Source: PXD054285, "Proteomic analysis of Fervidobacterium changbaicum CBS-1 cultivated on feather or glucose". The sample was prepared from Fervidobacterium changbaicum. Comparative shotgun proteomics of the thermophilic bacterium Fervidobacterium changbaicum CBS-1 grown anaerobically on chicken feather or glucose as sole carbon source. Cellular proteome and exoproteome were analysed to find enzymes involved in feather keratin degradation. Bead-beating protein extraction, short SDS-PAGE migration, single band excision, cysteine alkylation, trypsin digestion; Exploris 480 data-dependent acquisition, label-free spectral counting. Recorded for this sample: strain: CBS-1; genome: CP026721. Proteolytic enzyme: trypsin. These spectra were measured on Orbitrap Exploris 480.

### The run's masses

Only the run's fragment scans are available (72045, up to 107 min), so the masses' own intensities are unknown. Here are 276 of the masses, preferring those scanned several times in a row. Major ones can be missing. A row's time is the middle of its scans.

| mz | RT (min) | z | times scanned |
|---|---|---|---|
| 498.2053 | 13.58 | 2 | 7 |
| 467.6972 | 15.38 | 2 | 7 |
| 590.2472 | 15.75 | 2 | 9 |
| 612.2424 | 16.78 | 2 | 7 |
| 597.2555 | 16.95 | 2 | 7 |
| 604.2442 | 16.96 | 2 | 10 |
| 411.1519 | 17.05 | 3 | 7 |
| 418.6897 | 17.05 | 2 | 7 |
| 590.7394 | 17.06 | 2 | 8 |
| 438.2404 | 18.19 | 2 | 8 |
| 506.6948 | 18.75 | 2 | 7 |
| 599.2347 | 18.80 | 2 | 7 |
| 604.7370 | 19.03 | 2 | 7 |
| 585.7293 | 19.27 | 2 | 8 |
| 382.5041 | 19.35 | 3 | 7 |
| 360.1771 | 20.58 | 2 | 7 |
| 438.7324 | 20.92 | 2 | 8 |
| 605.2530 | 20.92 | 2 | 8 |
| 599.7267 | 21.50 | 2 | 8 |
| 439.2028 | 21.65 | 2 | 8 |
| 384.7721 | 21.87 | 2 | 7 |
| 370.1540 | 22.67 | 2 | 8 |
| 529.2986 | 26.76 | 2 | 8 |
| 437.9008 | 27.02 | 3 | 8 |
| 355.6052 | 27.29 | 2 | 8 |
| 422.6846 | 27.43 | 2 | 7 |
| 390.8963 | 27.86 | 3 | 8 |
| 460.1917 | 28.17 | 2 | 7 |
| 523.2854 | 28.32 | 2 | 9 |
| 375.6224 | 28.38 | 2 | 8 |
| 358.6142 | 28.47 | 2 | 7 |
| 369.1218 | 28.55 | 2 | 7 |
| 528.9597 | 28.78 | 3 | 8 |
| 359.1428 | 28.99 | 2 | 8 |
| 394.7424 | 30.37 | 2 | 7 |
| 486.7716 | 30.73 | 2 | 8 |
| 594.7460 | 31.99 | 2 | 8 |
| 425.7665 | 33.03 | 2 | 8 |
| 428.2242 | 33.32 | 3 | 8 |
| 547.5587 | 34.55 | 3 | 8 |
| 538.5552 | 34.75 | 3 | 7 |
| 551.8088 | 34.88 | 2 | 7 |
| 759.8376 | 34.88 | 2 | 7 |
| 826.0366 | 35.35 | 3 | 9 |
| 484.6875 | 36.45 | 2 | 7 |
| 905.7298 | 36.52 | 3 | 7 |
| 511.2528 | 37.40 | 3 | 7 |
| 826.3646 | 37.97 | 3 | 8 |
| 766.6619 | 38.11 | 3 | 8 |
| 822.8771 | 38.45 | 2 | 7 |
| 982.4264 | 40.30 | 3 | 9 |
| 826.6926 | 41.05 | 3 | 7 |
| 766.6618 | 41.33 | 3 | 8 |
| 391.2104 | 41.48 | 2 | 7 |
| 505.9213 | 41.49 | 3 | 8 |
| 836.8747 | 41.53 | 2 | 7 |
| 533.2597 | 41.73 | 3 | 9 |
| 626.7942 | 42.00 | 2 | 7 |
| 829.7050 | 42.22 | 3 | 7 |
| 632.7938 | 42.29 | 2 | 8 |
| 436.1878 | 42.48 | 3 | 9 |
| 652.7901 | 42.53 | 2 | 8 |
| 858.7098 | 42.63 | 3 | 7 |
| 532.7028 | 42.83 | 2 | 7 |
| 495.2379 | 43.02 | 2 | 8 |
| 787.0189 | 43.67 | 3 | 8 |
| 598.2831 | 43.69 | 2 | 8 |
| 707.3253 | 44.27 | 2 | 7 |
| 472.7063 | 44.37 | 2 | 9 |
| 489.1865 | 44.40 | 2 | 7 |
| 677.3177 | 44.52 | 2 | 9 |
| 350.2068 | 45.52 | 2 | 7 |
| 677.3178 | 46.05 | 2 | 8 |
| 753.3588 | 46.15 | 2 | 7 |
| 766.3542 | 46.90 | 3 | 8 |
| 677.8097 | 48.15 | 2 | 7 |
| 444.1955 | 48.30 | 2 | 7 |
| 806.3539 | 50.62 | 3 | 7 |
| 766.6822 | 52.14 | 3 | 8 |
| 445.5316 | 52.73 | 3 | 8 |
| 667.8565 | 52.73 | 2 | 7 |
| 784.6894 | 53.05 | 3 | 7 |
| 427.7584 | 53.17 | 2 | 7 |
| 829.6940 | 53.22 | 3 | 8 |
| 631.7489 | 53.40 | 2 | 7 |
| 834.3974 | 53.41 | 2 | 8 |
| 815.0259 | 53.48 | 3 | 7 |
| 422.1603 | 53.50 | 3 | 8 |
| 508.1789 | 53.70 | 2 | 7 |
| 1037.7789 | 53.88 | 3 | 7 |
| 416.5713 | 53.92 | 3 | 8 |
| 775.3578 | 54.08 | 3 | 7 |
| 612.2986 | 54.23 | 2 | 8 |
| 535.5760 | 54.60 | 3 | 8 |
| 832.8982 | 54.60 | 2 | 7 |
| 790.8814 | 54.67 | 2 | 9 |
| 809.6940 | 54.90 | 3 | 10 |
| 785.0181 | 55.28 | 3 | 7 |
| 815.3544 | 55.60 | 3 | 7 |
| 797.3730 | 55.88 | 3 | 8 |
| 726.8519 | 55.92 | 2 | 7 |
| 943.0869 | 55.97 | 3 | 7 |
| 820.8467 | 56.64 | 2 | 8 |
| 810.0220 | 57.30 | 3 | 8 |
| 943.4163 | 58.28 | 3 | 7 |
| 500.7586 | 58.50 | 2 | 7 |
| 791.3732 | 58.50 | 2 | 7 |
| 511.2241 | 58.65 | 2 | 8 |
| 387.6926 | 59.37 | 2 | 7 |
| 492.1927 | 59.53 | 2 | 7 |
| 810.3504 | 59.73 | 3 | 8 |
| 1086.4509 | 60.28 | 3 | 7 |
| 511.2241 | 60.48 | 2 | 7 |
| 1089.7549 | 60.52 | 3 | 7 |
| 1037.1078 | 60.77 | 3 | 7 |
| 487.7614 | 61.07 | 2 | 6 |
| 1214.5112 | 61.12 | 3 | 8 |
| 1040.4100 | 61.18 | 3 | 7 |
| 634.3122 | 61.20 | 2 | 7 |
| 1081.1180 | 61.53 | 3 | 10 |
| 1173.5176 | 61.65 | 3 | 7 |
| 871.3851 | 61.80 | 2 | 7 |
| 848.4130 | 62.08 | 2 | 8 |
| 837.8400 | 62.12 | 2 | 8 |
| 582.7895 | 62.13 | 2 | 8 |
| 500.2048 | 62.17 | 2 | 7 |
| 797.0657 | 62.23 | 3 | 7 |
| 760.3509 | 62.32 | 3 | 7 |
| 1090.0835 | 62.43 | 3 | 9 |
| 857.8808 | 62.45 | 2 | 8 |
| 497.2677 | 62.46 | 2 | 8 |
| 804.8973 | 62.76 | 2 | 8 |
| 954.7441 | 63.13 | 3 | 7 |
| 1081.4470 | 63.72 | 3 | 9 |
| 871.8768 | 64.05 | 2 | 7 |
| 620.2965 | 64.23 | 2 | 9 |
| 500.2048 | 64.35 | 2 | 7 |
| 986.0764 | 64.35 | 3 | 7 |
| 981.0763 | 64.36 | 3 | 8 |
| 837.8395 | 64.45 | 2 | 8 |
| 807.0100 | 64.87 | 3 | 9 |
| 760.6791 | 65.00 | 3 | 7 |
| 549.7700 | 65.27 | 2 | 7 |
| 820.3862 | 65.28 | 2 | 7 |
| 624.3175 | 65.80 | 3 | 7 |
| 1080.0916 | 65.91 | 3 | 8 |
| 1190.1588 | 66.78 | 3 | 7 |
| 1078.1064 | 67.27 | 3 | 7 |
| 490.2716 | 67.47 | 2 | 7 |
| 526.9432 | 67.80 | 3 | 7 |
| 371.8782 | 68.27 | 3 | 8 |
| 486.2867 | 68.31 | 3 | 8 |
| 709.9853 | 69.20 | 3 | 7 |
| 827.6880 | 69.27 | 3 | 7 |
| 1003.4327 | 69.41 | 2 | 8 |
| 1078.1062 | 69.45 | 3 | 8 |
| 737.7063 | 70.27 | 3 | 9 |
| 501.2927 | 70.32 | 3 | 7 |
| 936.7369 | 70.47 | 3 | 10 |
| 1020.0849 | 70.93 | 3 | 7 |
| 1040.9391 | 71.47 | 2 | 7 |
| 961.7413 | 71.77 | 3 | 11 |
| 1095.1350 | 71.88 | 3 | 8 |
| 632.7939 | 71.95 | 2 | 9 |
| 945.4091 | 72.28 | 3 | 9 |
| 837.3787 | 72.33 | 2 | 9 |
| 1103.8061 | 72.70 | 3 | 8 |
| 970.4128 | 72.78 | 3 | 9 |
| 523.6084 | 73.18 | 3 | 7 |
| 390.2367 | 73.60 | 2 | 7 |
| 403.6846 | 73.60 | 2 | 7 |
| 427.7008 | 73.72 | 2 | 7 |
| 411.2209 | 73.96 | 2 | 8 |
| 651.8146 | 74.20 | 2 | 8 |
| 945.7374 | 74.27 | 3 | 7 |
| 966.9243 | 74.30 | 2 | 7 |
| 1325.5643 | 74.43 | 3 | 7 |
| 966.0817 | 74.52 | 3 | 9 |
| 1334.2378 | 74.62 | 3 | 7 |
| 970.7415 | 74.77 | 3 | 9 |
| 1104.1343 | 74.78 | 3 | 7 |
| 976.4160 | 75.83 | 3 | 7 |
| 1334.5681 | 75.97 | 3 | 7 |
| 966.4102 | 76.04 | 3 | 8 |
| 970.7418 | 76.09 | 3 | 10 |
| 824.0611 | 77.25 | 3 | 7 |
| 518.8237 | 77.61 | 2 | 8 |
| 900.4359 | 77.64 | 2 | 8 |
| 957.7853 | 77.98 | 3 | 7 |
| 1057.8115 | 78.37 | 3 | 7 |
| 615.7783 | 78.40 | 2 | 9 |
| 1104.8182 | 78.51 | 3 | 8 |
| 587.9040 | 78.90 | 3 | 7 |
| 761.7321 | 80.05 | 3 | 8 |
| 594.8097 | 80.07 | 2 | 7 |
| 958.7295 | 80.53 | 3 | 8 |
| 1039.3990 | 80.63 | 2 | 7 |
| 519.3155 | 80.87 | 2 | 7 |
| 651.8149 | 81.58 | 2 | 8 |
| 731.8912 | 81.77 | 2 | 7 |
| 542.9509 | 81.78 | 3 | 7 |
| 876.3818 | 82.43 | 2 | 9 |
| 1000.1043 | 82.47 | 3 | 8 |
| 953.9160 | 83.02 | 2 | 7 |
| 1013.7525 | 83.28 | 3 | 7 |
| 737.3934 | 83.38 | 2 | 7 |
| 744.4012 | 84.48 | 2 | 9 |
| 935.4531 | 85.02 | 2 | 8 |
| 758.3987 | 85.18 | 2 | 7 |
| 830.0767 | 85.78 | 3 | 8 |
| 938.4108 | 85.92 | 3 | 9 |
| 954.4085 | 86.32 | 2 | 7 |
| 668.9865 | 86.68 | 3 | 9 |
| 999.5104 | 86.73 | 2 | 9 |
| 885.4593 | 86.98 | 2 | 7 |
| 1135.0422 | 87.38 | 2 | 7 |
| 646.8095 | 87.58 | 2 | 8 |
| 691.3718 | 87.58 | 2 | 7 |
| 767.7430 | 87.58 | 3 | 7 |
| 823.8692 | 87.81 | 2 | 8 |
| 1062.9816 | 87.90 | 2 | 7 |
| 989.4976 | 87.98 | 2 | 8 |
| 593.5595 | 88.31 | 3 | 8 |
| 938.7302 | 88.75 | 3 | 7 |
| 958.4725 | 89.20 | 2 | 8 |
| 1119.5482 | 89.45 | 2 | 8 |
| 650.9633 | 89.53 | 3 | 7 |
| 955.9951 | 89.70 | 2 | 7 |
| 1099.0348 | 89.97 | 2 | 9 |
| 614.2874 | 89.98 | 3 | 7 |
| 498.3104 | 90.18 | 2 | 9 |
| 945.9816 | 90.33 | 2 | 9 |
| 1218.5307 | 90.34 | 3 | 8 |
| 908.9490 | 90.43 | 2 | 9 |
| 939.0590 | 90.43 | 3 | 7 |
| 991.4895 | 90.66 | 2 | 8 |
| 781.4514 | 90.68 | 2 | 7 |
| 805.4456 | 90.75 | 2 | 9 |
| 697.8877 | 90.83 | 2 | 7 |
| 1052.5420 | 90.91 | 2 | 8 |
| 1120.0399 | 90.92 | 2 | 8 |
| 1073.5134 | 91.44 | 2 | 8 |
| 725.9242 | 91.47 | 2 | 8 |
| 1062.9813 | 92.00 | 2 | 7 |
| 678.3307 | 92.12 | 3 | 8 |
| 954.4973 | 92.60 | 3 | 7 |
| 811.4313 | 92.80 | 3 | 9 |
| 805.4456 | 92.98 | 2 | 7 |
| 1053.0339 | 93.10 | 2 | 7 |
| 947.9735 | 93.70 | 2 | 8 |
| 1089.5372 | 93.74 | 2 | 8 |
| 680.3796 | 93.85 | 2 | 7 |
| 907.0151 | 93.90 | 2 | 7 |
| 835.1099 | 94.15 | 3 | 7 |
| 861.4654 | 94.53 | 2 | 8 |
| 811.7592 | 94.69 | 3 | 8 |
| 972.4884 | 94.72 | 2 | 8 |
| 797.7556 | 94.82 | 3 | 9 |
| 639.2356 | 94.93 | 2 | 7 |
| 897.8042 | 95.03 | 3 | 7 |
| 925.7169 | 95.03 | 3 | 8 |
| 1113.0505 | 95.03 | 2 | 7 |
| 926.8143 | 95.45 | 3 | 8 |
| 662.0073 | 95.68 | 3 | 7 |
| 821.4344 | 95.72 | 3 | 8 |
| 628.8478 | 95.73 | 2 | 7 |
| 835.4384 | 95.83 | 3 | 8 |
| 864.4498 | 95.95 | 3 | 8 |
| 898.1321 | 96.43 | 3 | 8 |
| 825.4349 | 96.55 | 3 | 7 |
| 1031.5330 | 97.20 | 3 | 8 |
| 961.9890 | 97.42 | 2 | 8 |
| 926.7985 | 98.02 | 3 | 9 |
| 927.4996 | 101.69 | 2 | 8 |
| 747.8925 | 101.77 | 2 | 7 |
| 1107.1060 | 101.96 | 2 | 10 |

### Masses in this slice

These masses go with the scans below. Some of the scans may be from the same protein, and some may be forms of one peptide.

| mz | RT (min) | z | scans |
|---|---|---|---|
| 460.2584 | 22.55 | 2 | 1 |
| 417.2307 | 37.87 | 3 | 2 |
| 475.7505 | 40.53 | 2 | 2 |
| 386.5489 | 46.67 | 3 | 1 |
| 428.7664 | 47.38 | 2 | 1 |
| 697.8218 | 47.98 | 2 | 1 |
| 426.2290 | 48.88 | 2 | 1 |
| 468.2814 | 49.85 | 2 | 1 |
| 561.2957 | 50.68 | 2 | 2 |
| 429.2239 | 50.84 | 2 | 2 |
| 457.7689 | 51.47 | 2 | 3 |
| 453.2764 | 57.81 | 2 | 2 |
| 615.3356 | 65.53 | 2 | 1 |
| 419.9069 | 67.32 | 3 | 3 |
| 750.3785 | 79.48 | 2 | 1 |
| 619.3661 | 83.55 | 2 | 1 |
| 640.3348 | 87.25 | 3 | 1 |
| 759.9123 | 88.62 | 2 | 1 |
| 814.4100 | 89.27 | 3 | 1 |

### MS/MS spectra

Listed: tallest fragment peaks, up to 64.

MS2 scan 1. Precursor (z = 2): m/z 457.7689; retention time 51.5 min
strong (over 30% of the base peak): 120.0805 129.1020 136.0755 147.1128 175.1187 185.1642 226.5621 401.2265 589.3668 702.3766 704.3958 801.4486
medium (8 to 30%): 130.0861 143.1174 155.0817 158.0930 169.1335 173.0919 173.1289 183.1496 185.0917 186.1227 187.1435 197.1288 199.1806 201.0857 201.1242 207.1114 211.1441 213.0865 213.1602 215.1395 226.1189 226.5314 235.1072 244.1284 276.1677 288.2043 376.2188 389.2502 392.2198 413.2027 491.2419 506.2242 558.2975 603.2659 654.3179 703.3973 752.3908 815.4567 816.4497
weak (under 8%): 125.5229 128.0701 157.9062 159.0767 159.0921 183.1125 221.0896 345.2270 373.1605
Possible identities: {"IPDSLLTR": "99%"}
Source protein: Diguanylate cyclase (CBS1_02115, A0ABX5QQ98)
Peaks accounted for:
ion	m/z
y1-17	158.0930
y1	175.1187
a2	183.1496
b2	211.1441
y2	276.1677
y3	389.2502
y7-18^2	392.2198
y7^2	401.2265
b4	413.2027
y5	589.3668
y6	704.3958
y7	801.4486

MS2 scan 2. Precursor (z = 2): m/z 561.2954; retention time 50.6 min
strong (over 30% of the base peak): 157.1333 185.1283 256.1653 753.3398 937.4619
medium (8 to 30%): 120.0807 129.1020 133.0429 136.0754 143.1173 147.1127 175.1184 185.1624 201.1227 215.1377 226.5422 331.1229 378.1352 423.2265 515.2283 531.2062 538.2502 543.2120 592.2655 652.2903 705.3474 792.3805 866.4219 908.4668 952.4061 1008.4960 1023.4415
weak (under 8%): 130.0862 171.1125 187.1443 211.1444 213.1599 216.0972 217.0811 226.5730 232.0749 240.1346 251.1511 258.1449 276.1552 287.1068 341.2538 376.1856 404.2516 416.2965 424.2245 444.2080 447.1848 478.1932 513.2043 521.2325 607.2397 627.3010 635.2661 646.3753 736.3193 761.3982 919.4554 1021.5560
Possible identities: {"LAAITNDFEK": "99%"}
Source protein: Diguanylate cyclase (CBS1_02115, A0ABX5QQ98)
Peaks accounted for:
ion	m/z
imm F	120.0807
y1-18	129.1020
y1-17	130.0862
y1	147.1127
a2	157.1333
b2	185.1283
int(IT-28)	187.1443
int(IT)	215.1377
int(TN)	216.0972
b3	256.1653
y2-18	258.1449
y2	276.1552
int(TND)	331.1229
y3	423.2265
int(ITND)	444.2080
int(TNDF)	478.1932
y4	538.2502
y5-17	635.2661
y5	652.2903
y6-17	736.3193
y6	753.3398
y7	866.4219
y8-18	919.4554
y8	937.4619
y9	1008.4960

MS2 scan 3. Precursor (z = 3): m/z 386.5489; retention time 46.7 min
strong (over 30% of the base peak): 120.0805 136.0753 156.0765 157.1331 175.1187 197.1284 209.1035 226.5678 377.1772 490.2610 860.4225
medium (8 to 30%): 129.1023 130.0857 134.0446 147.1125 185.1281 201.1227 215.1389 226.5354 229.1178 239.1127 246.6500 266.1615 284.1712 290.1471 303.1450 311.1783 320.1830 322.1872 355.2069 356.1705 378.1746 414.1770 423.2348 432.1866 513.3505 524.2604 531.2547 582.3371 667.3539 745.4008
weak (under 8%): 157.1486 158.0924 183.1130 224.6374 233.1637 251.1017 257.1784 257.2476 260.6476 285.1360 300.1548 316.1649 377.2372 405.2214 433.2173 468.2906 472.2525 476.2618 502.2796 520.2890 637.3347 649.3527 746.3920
Possible identities: {"LALDYNIAHK": "99%"}
Source protein: Diguanylate cyclase (CBS1_02115, A0ABX5QQ98)
Peaks accounted for:
ion	m/z
y1-18	129.1023
y1-17	130.0857
imm Y	136.0753
y1	147.1125
a2	157.1331
b2	185.1281
y2-18	266.1615
y2	284.1712
int(ALD)	300.1548
int(IAH)	322.1872
y3	355.2069
y4	468.2906
y5	582.3371
y6	745.4008
y7	860.4225

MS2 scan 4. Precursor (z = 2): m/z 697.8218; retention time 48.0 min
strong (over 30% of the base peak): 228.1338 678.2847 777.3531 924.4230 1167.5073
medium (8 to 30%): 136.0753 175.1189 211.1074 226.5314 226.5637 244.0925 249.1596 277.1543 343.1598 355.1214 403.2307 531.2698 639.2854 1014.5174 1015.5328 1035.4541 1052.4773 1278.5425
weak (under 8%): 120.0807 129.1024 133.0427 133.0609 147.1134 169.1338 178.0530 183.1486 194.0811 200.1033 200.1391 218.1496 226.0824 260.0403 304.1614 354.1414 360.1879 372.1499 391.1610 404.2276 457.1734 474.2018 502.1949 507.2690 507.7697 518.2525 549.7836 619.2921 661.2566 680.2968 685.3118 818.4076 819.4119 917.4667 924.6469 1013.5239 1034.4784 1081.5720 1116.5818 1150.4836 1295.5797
Possible identities: {"VQDQFVC(cam)DVER": "99%"}
Source protein: Diguanylate cyclase (CBS1_02115, A0ABX5QQ98)
Peaks accounted for:
ion	m/z
imm F	120.0807
imm C(cam)	133.0427
y1	175.1189
a2	200.1391
b2-17	211.1074
b2	228.1338
int(QD)	244.0925
y2	304.1614
b3	343.1598
int(QDQ)	372.1499
int(DQF)	391.1610
y3	403.2307
int(VC(cam)DV)	474.2018
y4	518.2525
y10-18^2	639.2854
y5-17	661.2566
y5	678.2847
y6	777.3531
y7	924.4230
y8-18	1034.4784
y8-17	1035.4541
y8	1052.4773
y9-17	1150.4836
y9	1167.5073
y10-17	1278.5425
y10	1295.5797

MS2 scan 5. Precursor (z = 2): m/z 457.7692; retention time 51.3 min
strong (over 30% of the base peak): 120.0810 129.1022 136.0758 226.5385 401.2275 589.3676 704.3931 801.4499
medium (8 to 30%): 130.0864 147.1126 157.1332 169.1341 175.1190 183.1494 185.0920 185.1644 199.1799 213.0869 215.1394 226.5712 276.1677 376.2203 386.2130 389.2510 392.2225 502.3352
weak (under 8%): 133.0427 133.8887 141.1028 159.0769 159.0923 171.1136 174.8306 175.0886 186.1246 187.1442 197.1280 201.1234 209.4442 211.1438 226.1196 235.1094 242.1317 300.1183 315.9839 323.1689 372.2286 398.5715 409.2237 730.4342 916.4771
The same precursor as scan 1 and at about the same time. The peaks in common include that scan's b2, y1, y2, y3, y5, y6, y7 and y7^2.
Possible identities: {"IPDSLLTR": "99%"}
Source protein: Diguanylate cyclase (CBS1_02115, A0ABX5QQ98)
Peaks accounted for:
ion	m/z
y1	175.1190
a2	183.1494
int(PD-28)	185.0920
int(LT-28)	187.1442
int(LT-18)	197.1280
int(SL)	201.1234
b2	211.1438
int(PD)	213.0869
int(LT)	215.1394
y2	276.1677
int(PDS)	300.1183
y3-17	372.2286
y3	389.2510
y7-18^2	392.2225
y7^2	401.2275
y4	502.3352
y5	589.3676
y6	704.3931
y7	801.4499

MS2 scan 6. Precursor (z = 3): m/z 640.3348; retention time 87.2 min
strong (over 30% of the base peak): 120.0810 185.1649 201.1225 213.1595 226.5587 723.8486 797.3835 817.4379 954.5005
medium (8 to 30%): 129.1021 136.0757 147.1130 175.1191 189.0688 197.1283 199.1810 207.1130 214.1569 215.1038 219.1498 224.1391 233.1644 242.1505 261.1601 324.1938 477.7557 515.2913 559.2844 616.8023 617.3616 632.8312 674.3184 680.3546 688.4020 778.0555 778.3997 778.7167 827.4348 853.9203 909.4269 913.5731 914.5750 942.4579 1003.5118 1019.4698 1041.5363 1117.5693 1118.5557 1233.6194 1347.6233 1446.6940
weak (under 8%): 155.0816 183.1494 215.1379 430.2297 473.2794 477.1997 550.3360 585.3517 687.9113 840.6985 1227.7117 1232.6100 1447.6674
Possible identities: {"VIIFVDDYHEASELLR": "99%"}
Source protein: Diguanylate cyclase (CBS1_02115, A0ABX5QQ98)
Peaks accounted for:
ion	m/z
imm F	120.0810
imm Y	136.0757
y1	175.1191
a2	185.1649
b2	213.1595
int(VD)	215.1038
int(IF-28)	233.1644
int(IF)	261.1601
int(FVDD)	477.1997
y8^2	477.7557
y9^2	559.2844
y10^2	616.8023
y5	617.3616
y11^2	674.3184
y6	688.4020
y12^2	723.8486
y13^2	797.3835
y7	817.4379
y14^2	853.9203
y8	954.5005
y9	1117.5693
y10	1232.6100
y10 13C	1233.6194
y11	1347.6233
y12	1446.6940

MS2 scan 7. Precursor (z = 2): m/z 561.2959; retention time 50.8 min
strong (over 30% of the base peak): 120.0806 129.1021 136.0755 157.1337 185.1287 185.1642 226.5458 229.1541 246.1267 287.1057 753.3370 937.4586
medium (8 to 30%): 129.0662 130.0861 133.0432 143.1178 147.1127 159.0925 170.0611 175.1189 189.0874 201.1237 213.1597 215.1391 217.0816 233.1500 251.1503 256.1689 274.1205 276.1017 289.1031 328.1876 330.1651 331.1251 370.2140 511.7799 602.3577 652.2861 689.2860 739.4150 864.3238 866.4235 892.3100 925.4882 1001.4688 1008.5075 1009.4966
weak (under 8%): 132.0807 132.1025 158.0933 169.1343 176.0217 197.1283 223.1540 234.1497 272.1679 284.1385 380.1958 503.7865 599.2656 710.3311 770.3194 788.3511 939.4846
The same precursor as scan 2 and at about the same time. Shared peaks include that scan's b2, b3, y1, y5, y6, y7, y8 and y9.
Possible identities: {"LAAITNDFEK": "99%"}
Source protein: Diguanylate cyclase (CBS1_02115, A0ABX5QQ98)
Peaks accounted for:
ion	m/z
imm F	120.0806
y1-18	129.1021
y1-17	130.0861
y1	147.1127
a2	157.1337
b2	185.1287
b3	256.1689
int(TND)	331.1251
y5	652.2861
y6	753.3370
y7	866.4235
y8	937.4586
y9	1008.5075

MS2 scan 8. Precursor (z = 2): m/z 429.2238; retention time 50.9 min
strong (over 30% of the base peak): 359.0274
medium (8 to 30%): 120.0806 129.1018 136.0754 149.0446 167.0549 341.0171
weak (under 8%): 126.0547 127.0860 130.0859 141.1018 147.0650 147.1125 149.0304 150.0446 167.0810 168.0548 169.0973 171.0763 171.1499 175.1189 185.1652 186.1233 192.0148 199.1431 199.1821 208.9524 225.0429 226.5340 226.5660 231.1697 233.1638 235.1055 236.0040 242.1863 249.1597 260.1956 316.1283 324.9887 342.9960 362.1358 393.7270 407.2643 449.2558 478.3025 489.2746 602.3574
Possible identities: {"ESYAFLK": "95%"}
Source protein: Diguanylate cyclase (CBS1_02115, A0ABX5QQ98)
Peaks accounted for:
ion	m/z
imm F	120.0806
y1-18	129.1018
y1-17	130.0859
imm Y	136.0754
y1	147.1125
y2-18	242.1863
y2	260.1956
b3-18	362.1358
y3	407.2643
y4	478.3025

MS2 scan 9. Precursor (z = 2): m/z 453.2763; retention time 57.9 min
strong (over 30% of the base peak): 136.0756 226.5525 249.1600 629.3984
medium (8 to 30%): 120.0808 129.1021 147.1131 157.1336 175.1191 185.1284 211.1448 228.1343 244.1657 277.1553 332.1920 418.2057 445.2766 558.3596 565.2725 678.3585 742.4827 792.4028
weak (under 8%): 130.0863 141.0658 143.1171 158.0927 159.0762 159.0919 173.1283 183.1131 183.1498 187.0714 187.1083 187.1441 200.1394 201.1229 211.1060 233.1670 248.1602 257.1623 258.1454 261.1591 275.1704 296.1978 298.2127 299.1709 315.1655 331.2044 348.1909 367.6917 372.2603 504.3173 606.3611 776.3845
Possible identities: {"YLAILGQK": "99%"}
Source protein: Diguanylate cyclase (CBS1_02115, A0ABX5QQ98)
Peaks accounted for:
ion	m/z
y1-18	129.1021
y1-17	130.0863
imm Y	136.0756
y1	147.1131
int(LA-28)	157.1336
int(LA)	185.1284
a2	249.1600
y2-18	257.1623
y2-17	258.1454
y2	275.1704
b2	277.1553
int(LAI)	298.2127
int(LGQ)	299.1709
y3-17	315.1655
y3	332.1920
b3	348.1909
y4	445.2766
y5	558.3596
y6	629.3984
y7	742.4827

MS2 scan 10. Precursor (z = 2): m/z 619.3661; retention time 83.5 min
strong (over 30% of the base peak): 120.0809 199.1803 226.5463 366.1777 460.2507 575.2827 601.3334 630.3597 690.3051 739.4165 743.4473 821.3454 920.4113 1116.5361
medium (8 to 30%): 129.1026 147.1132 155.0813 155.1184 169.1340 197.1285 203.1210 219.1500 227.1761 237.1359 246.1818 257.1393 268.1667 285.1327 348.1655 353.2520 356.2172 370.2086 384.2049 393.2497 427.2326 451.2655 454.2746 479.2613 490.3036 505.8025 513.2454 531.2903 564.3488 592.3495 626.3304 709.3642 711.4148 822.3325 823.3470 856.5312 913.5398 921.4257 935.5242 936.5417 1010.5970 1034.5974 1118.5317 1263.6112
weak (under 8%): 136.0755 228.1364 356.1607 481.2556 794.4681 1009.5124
Possible identities: {"GGLPGLIVENLR": "90%"}
Source protein: Diguanylate cyclase (CBS1_02115, A0ABX5QQ98)
Peaks accounted for:
ion	m/z
b3	228.1364
y9^2	505.8025
y4	531.2903
y5	630.3597
y6	743.4473
y7	856.5312
y8	913.5398
y9	1010.5970

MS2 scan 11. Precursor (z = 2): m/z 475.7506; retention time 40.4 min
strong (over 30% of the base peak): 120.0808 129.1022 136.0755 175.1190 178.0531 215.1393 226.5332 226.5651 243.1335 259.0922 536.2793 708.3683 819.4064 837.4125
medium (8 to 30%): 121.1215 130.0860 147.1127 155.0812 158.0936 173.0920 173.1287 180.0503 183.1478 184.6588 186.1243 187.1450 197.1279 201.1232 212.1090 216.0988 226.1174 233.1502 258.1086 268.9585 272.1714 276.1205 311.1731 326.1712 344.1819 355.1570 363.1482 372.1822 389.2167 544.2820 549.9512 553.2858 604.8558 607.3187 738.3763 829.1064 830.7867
Possible identities: {"IETAFVDR": "99%"}
Source protein: Diguanylate cyclase (CBS1_02115, A0ABX5QQ98)
Peaks accounted for:
ion	m/z
imm F	120.0808
int(TA-18)	155.0812
y1-17	158.0936
int(TA)	173.0920
y1	175.1190
a2	215.1393
b2	243.1335
b3-18	326.1712
b3	344.1819
y3-17	372.1822
y3	389.2167
y4	536.2793
b5-18	544.2820
y5	607.3187
y6	708.3683
y7-18	819.4064
y7	837.4125

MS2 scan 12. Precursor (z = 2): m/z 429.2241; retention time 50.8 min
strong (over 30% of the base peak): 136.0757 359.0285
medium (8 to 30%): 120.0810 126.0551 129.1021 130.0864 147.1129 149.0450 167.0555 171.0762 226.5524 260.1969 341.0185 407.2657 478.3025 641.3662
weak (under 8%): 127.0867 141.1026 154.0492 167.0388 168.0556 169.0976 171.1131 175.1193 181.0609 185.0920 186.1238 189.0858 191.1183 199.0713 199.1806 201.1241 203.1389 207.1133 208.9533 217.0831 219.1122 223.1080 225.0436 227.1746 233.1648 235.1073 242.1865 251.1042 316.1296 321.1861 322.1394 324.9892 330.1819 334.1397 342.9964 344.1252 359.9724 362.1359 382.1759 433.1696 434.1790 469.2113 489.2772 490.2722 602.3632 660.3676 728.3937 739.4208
The same precursor as scan 8 and at about the same time. Shared peaks include scan 8's y1, y2, y3 and y4.
Possible identities: {"ESYAFLK": "99%"}
Source protein: Diguanylate cyclase (CBS1_02115, A0ABX5QQ98)
Peaks accounted for:
ion	m/z
imm F	120.0810
y1-18	129.1021
y1-17	130.0864
imm Y	136.0757
y1	147.1129
a2	189.0858
int(AF-28)	191.1183
b2-18	199.0713
int(YA-28)	207.1133
b2	217.0831
int(AF)	219.1122
int(SY-28)	223.1080
int(YA)	235.1073
y2-18	242.1865
int(SY)	251.1042
y2	260.1969
y5^2	321.1861
int(SYA)	322.1394
b3-18	362.1359
int(YAF)	382.1759
y3	407.2657
b4-18	433.1696
int(SYAF)	469.2113
y4	478.3025
y5	641.3662
y6	728.3937

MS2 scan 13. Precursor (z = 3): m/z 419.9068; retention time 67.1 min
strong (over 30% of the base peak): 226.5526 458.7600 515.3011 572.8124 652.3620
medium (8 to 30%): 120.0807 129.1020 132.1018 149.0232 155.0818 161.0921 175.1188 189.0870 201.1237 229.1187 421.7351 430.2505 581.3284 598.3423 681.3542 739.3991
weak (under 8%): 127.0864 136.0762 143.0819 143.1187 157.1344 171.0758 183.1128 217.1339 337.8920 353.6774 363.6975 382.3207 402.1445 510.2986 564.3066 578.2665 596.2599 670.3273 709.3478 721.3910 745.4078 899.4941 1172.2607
Possible identities: {"IDLGPFGNLRR": "95%"}
Source protein: Diguanylate cyclase (CBS1_02115, A0ABX5QQ98)
Peaks accounted for:
ion	m/z
imm F	120.0807
int(GP-28)	127.0864
int(GP)	155.0818
y1	175.1188
a2	201.1237
b2	229.1187
y7-17^2	421.7351
y7^2	430.2505
y8^2	458.7600
y9^2	515.3011
y10-17^2	564.3066
y10^2	572.8124
y5-17	598.3423
y6-17	745.4078
y8-17	899.4941

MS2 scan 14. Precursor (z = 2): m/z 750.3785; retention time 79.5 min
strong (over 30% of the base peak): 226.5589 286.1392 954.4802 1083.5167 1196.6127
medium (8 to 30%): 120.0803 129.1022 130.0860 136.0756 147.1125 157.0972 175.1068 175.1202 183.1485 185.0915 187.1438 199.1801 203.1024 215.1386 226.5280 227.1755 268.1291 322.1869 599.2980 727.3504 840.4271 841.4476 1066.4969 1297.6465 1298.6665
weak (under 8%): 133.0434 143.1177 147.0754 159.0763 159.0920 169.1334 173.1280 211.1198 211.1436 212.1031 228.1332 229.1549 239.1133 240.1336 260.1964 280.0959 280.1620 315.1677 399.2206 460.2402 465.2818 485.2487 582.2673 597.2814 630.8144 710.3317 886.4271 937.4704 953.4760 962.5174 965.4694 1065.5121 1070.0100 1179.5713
Possible identities: {"TTTIENLQNYFR": "99%"}
Source protein: Diguanylate cyclase (CBS1_02115, A0ABX5QQ98)
Peaks accounted for:
ion	m/z
imm F	120.0803
imm Y	136.0756
a2	175.1068
y1	175.1202
b2-18	185.0915
int(TI-28)	187.1438
b2	203.1024
int(TI)	215.1386
int(NL)	228.1332
b3-18	286.1392
y2	322.1869
b4-18	399.2206
y3	485.2487
y4-17	582.2673
y4	599.2980
y5-17	710.3317
y5	727.3504
y6	840.4271
y7	954.4802
y8-18	1065.5121
y8-17	1066.4969
y8	1083.5167
y9-17	1179.5713
y9	1196.6127
y10	1297.6465

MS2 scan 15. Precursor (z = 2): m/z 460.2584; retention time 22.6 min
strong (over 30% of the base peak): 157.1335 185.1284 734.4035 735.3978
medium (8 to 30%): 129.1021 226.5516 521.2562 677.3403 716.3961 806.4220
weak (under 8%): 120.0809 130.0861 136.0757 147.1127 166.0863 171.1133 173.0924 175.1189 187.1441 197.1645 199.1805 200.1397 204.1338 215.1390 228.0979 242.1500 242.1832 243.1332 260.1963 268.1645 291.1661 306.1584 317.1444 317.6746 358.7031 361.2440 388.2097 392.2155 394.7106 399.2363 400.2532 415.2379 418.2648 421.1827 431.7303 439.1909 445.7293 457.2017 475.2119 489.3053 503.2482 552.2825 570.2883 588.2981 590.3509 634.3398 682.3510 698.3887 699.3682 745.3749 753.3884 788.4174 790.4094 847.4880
Possible identities: {"IATLETSGK": "99%"}
Source protein: Diguanylate cyclase (CBS1_02115, A0ABX5QQ98)
Peaks accounted for:
ion	m/z
y1-18	129.1021
y1-17	130.0861
y1	147.1127
a2	157.1335
int(AT)	173.0924
b2	185.1284
int(TL-28)	187.1441
y2	204.1338
int(TL)	215.1390
int(LE)	243.1332
b3-18	268.1645
y3	291.1661
y6^2	317.6746
y4	392.2155
y8-18^2	394.7106
y5-18	503.2482
y5	521.2562
y6	634.3398
y8-18	788.4174
y8	806.4220

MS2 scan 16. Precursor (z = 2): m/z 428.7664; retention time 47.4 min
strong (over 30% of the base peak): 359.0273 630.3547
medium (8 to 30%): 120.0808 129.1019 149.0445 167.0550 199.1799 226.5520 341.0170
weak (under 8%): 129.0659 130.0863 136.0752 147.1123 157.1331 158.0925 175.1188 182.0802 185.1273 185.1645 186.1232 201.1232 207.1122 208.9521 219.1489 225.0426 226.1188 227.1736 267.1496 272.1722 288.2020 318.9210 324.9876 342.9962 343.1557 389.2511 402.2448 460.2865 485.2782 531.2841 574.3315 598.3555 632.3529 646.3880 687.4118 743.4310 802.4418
Relative to scan 10, this peptide measures about 381.20 Da lighter. Recurring here: that scan's y4, y5 and y6.
Possible identities: {"LIVENLR": "99%"}
Source protein: Diguanylate cyclase (CBS1_02115, A0ABX5QQ98)
Peaks accounted for:
ion	m/z
y1-17	158.0925
y1	175.1188
a2	199.1799
b2	227.1736
y2	288.2020
y3	402.2448
y4	531.2841
y5	630.3547
y6	743.4310

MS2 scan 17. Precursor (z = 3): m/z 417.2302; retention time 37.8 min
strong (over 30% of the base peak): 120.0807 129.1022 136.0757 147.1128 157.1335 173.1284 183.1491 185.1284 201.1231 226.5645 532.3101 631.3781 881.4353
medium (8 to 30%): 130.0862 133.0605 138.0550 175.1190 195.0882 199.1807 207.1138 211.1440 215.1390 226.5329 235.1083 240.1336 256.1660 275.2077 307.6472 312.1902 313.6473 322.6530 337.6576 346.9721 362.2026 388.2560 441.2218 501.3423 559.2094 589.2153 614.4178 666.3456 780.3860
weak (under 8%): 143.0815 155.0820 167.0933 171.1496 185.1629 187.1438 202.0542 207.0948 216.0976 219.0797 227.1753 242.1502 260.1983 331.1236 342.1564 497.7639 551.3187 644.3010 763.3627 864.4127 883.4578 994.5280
Compared with scan 7, this peptide measures about 128.09 Da heavier. The peaks in common include scan 7's b2, b3 and y1. Shifted by that mass: scan 7's y5 to 780.3860 (y6 here), y6 to 881.4353 (y7 here), y7 to 994.5280 (y8 here).
Possible identities: {"LAAITNDFEKK": "99%"}
Source protein: Diguanylate cyclase (CBS1_02115, A0ABX5QQ98)
Peaks accounted for:
ion	m/z
imm F	120.0807
y1-18	129.1022
y1-17	130.0862
y1	147.1128
a2	157.1335
b2	185.1284
b3	256.1660
y2	275.2077
int(TND)	331.1236
y7^2	441.2218
y8^2	497.7639
y4	551.3187
y5	666.3456
y6-17	763.3627
y6	780.3860
y7-17	864.4127
y7	881.4353
y8	994.5280

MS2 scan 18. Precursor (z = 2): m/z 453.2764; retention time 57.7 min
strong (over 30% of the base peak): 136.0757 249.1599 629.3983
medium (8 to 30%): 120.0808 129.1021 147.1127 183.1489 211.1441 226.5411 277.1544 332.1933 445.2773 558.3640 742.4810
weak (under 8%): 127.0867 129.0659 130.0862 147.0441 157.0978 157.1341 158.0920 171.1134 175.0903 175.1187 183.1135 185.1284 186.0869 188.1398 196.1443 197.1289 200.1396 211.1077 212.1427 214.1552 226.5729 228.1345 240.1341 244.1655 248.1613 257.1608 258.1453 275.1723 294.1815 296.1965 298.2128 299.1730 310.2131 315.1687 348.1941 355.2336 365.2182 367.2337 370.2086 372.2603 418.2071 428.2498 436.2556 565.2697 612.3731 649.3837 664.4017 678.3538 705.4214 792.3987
The same precursor as scan 9 and at about the same time. The peaks in common include scan 9's b3, y1, y2, y3, y4, y5, y6 and y7.
Possible identities: {"YLAILGQK": "99%"}
Source protein: Diguanylate cyclase (CBS1_02115, A0ABX5QQ98)
Peaks accounted for:
ion	m/z
y1-18	129.1021
y1-17	130.0862
imm Y	136.0757
y1	147.1127
int(LA-28)	157.1341
int(GQ-28)	158.0920
int(LG)	171.1134
int(LA)	185.1284
int(GQ)	186.0869
a2	249.1599
y2-18	257.1608
y2-17	258.1453
y2	275.1723
b2	277.1544
int(LAI)	298.2128
int(LGQ)	299.1730
y3-17	315.1687
y3	332.1933
b3	348.1941
int(AILG)	355.2336
y4-17	428.2498
y4	445.2773
y5	558.3640
y6-17	612.3731
y6	629.3983
y7	742.4810

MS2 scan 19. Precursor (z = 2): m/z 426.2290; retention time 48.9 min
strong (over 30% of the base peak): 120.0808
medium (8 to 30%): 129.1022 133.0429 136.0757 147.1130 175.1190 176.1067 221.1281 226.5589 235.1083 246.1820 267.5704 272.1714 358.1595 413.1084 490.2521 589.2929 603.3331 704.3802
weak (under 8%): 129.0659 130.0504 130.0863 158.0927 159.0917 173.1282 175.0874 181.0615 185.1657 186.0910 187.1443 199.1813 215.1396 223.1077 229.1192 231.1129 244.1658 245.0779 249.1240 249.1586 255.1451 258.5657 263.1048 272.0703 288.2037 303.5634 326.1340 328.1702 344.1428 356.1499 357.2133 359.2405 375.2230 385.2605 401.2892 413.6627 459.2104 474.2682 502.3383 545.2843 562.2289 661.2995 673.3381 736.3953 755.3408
Possible identities: {"FTLDEVK": "99%"}
Source protein: Diguanylate cyclase (CBS1_02115, A0ABX5QQ98)
Peaks accounted for:
ion	m/z
imm F	120.0808
y1-18	129.1022
y1-17	130.0863
y1	147.1130
a2	221.1281
b2-18	231.1129
y2	246.1820
b2	249.1240
int(DEV-18)	326.1340
int(DEV)	344.1428
y3-18	357.2133
int(LDE)	358.1595
y3	375.2230
int(TLDE)	459.2104
y4	490.2521
y5	603.3331
y6	704.3802

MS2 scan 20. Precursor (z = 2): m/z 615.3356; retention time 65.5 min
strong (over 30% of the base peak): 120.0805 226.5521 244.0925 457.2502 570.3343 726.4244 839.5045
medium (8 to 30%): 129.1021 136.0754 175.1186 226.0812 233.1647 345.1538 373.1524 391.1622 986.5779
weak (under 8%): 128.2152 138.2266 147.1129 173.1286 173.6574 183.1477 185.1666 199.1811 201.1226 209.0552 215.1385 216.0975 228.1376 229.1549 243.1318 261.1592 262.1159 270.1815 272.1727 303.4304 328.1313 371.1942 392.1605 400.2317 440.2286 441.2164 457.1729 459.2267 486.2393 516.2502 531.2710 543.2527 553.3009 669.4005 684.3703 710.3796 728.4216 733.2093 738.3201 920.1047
Possible identities: {"ENFIGVIGPQR": "99%"}
Source protein: Diguanylate cyclase (CBS1_02115, A0ABX5QQ98)
Peaks accounted for:
ion	m/z
imm F	120.0805
y1	175.1186
a2	216.0975
b2-18	226.0812
int(FI-28)	233.1647
b2	244.0925
int(FI)	261.1592
int(NF)	262.1159
int(IGV)	270.1815
b3-18	373.1524
b3	391.1622
y3	400.2317
y4-17	440.2286
y4	457.2502
b4-18	486.2393
b5-18	543.2527
y5	570.3343
y6	669.4005
y7	726.4244
y8	839.5045
y9	986.5779

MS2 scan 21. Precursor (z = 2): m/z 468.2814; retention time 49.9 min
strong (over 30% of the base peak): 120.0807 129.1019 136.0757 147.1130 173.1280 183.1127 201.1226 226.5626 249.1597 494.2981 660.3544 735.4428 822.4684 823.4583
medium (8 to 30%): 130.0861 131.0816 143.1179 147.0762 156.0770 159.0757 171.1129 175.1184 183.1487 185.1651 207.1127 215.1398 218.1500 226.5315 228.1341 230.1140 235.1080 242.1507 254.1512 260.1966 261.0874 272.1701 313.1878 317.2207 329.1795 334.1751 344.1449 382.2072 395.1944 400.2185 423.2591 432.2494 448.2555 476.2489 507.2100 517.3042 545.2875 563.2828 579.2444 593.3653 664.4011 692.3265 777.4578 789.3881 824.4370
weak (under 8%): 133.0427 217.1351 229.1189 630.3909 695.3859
Possible identities: {"ISAAVAYLK": "99%"}
Source protein: Diguanylate cyclase (CBS1_02115, A0ABX5QQ98)
Peaks accounted for:
ion	m/z
y1-18	129.1019
y1-17	130.0861
imm Y	136.0757
y1	147.1130
a2	173.1280
b2-18	183.1127
b2	201.1226
int(SAA)	230.1140
int(AAV)	242.1507
b3-18	254.1512
y2	260.1966
int(AAVA)	313.1878
int(SAAV)	329.1795
int(VAY)	334.1751
y3	423.2591
y4	494.2981
y5	593.3653
y6	664.4011
y7	735.4428
y8	822.4684

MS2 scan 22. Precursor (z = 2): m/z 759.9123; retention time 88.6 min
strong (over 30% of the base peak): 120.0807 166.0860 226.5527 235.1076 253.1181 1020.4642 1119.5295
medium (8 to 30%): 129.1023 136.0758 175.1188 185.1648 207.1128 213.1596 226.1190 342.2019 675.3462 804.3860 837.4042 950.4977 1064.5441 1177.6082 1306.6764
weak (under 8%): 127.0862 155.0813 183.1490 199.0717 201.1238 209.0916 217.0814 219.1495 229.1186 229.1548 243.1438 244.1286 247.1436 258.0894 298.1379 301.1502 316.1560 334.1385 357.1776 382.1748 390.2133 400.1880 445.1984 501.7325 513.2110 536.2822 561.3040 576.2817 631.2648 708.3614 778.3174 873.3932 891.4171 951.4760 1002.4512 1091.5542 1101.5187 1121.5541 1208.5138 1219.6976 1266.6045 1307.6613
Relative to scan 11, the neutral mass is about 568.32 Da heavier. Shared peaks include that scan's y1, y4, y6 and y7.
Possible identities: {"LVELNIETAFVDR": "99%"}
Source protein: Diguanylate cyclase (CBS1_02115, A0ABX5QQ98)
Peaks accounted for:
ion	m/z
imm F	120.0807
y1	175.1188
a2	185.1648
b2	213.1596
b3	342.2019
int(ELN)	357.1776
y4	536.2822
y6	708.3614
y7	837.4042
y8	950.4977
y9	1064.5441
y10	1177.6082
y11	1306.6764

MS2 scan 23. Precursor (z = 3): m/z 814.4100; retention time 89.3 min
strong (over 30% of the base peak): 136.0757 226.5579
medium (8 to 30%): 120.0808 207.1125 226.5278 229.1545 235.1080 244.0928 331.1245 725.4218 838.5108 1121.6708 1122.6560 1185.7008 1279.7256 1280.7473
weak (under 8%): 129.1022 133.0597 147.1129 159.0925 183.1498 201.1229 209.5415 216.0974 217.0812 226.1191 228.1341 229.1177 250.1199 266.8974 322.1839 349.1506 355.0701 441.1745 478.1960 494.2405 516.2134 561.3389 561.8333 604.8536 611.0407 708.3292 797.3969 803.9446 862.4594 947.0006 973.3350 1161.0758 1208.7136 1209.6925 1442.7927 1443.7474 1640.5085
Possible identities: {"YANEMLNYYASPSVIHSILQK": "99%"}
Source protein: Diguanylate cyclase (CBS1_02115, A0ABX5QQ98)
Peaks accounted for:
ion	m/z
y1-18	129.1022
imm Y	136.0757
y1	147.1129
a2	207.1125
b2	235.1080
b3	349.1506
int(NYY)	441.1745
b4	478.1960
y10^2	561.3389
y11^2	604.8536
y6	725.4218
y7	838.5108
y10	1121.6708
y11	1208.7136
y12	1279.7256
y13	1442.7927

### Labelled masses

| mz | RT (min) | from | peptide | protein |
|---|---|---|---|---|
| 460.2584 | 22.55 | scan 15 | IATLETSGK | Diguanylate cyclase (A0ABX5QQ98) |
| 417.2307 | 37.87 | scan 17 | LAAITNDFEKK | Diguanylate cyclase (A0ABX5QQ98) |
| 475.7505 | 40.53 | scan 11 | IETAFVDR | Diguanylate cyclase (A0ABX5QQ98) |
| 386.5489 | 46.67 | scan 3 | LALDYNIAHK | Diguanylate cyclase (A0ABX5QQ98) |
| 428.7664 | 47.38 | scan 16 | LIVENLR | Diguanylate cyclase (A0ABX5QQ98) |
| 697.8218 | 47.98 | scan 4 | VQDQFVC(cam)DVER | Diguanylate cyclase (A0ABX5QQ98) |
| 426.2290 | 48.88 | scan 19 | FTLDEVK | Diguanylate cyclase (A0ABX5QQ98) |
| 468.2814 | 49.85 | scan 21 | ISAAVAYLK | Diguanylate cyclase (A0ABX5QQ98) |
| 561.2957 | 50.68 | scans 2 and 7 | LAAITNDFEK | Diguanylate cyclase (A0ABX5QQ98) |
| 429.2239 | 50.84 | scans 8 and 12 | ESYAFLK | Diguanylate cyclase (A0ABX5QQ98) |
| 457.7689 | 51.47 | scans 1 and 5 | IPDSLLTR | Diguanylate cyclase (A0ABX5QQ98) |
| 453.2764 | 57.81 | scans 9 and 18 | YLAILGQK | Diguanylate cyclase (A0ABX5QQ98) |
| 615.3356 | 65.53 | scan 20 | ENFIGVIGPQR | Diguanylate cyclase (A0ABX5QQ98) |
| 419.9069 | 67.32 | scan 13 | IDLGPFGNLRR | Diguanylate cyclase (A0ABX5QQ98) |
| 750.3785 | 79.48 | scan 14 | TTTIENLQNYFR | Diguanylate cyclase (A0ABX5QQ98) |
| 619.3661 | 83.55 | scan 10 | GGLPGLIVENLR | Diguanylate cyclase (A0ABX5QQ98) |
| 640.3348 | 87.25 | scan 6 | VIIFVDDYHEASELLR | Diguanylate cyclase (A0ABX5QQ98) |
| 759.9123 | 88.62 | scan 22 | LVELNIETAFVDR | Diguanylate cyclase (A0ABX5QQ98) |
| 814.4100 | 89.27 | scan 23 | YANEMLNYYASPSVIHSILQK | Diguanylate cyclase (A0ABX5QQ98) |

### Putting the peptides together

- Scans 1, 2, 3, 4, 5, 6, 7, 8, 9, 10, 11, 12, 13, 14, 15, 16, 17, 18, 19, 20, 21, 22 and 23: 19 peptides of Diguanylate cyclase (CBS1_02115, A0ABX5QQ98). These scans cover residues 237-247, 251-262, 289-296, 324-339, 345-353, 407-418, 429-452, 463-477, 532-542, 553-582, 591-597, 649-659 and 727-736 of its 1316 residues.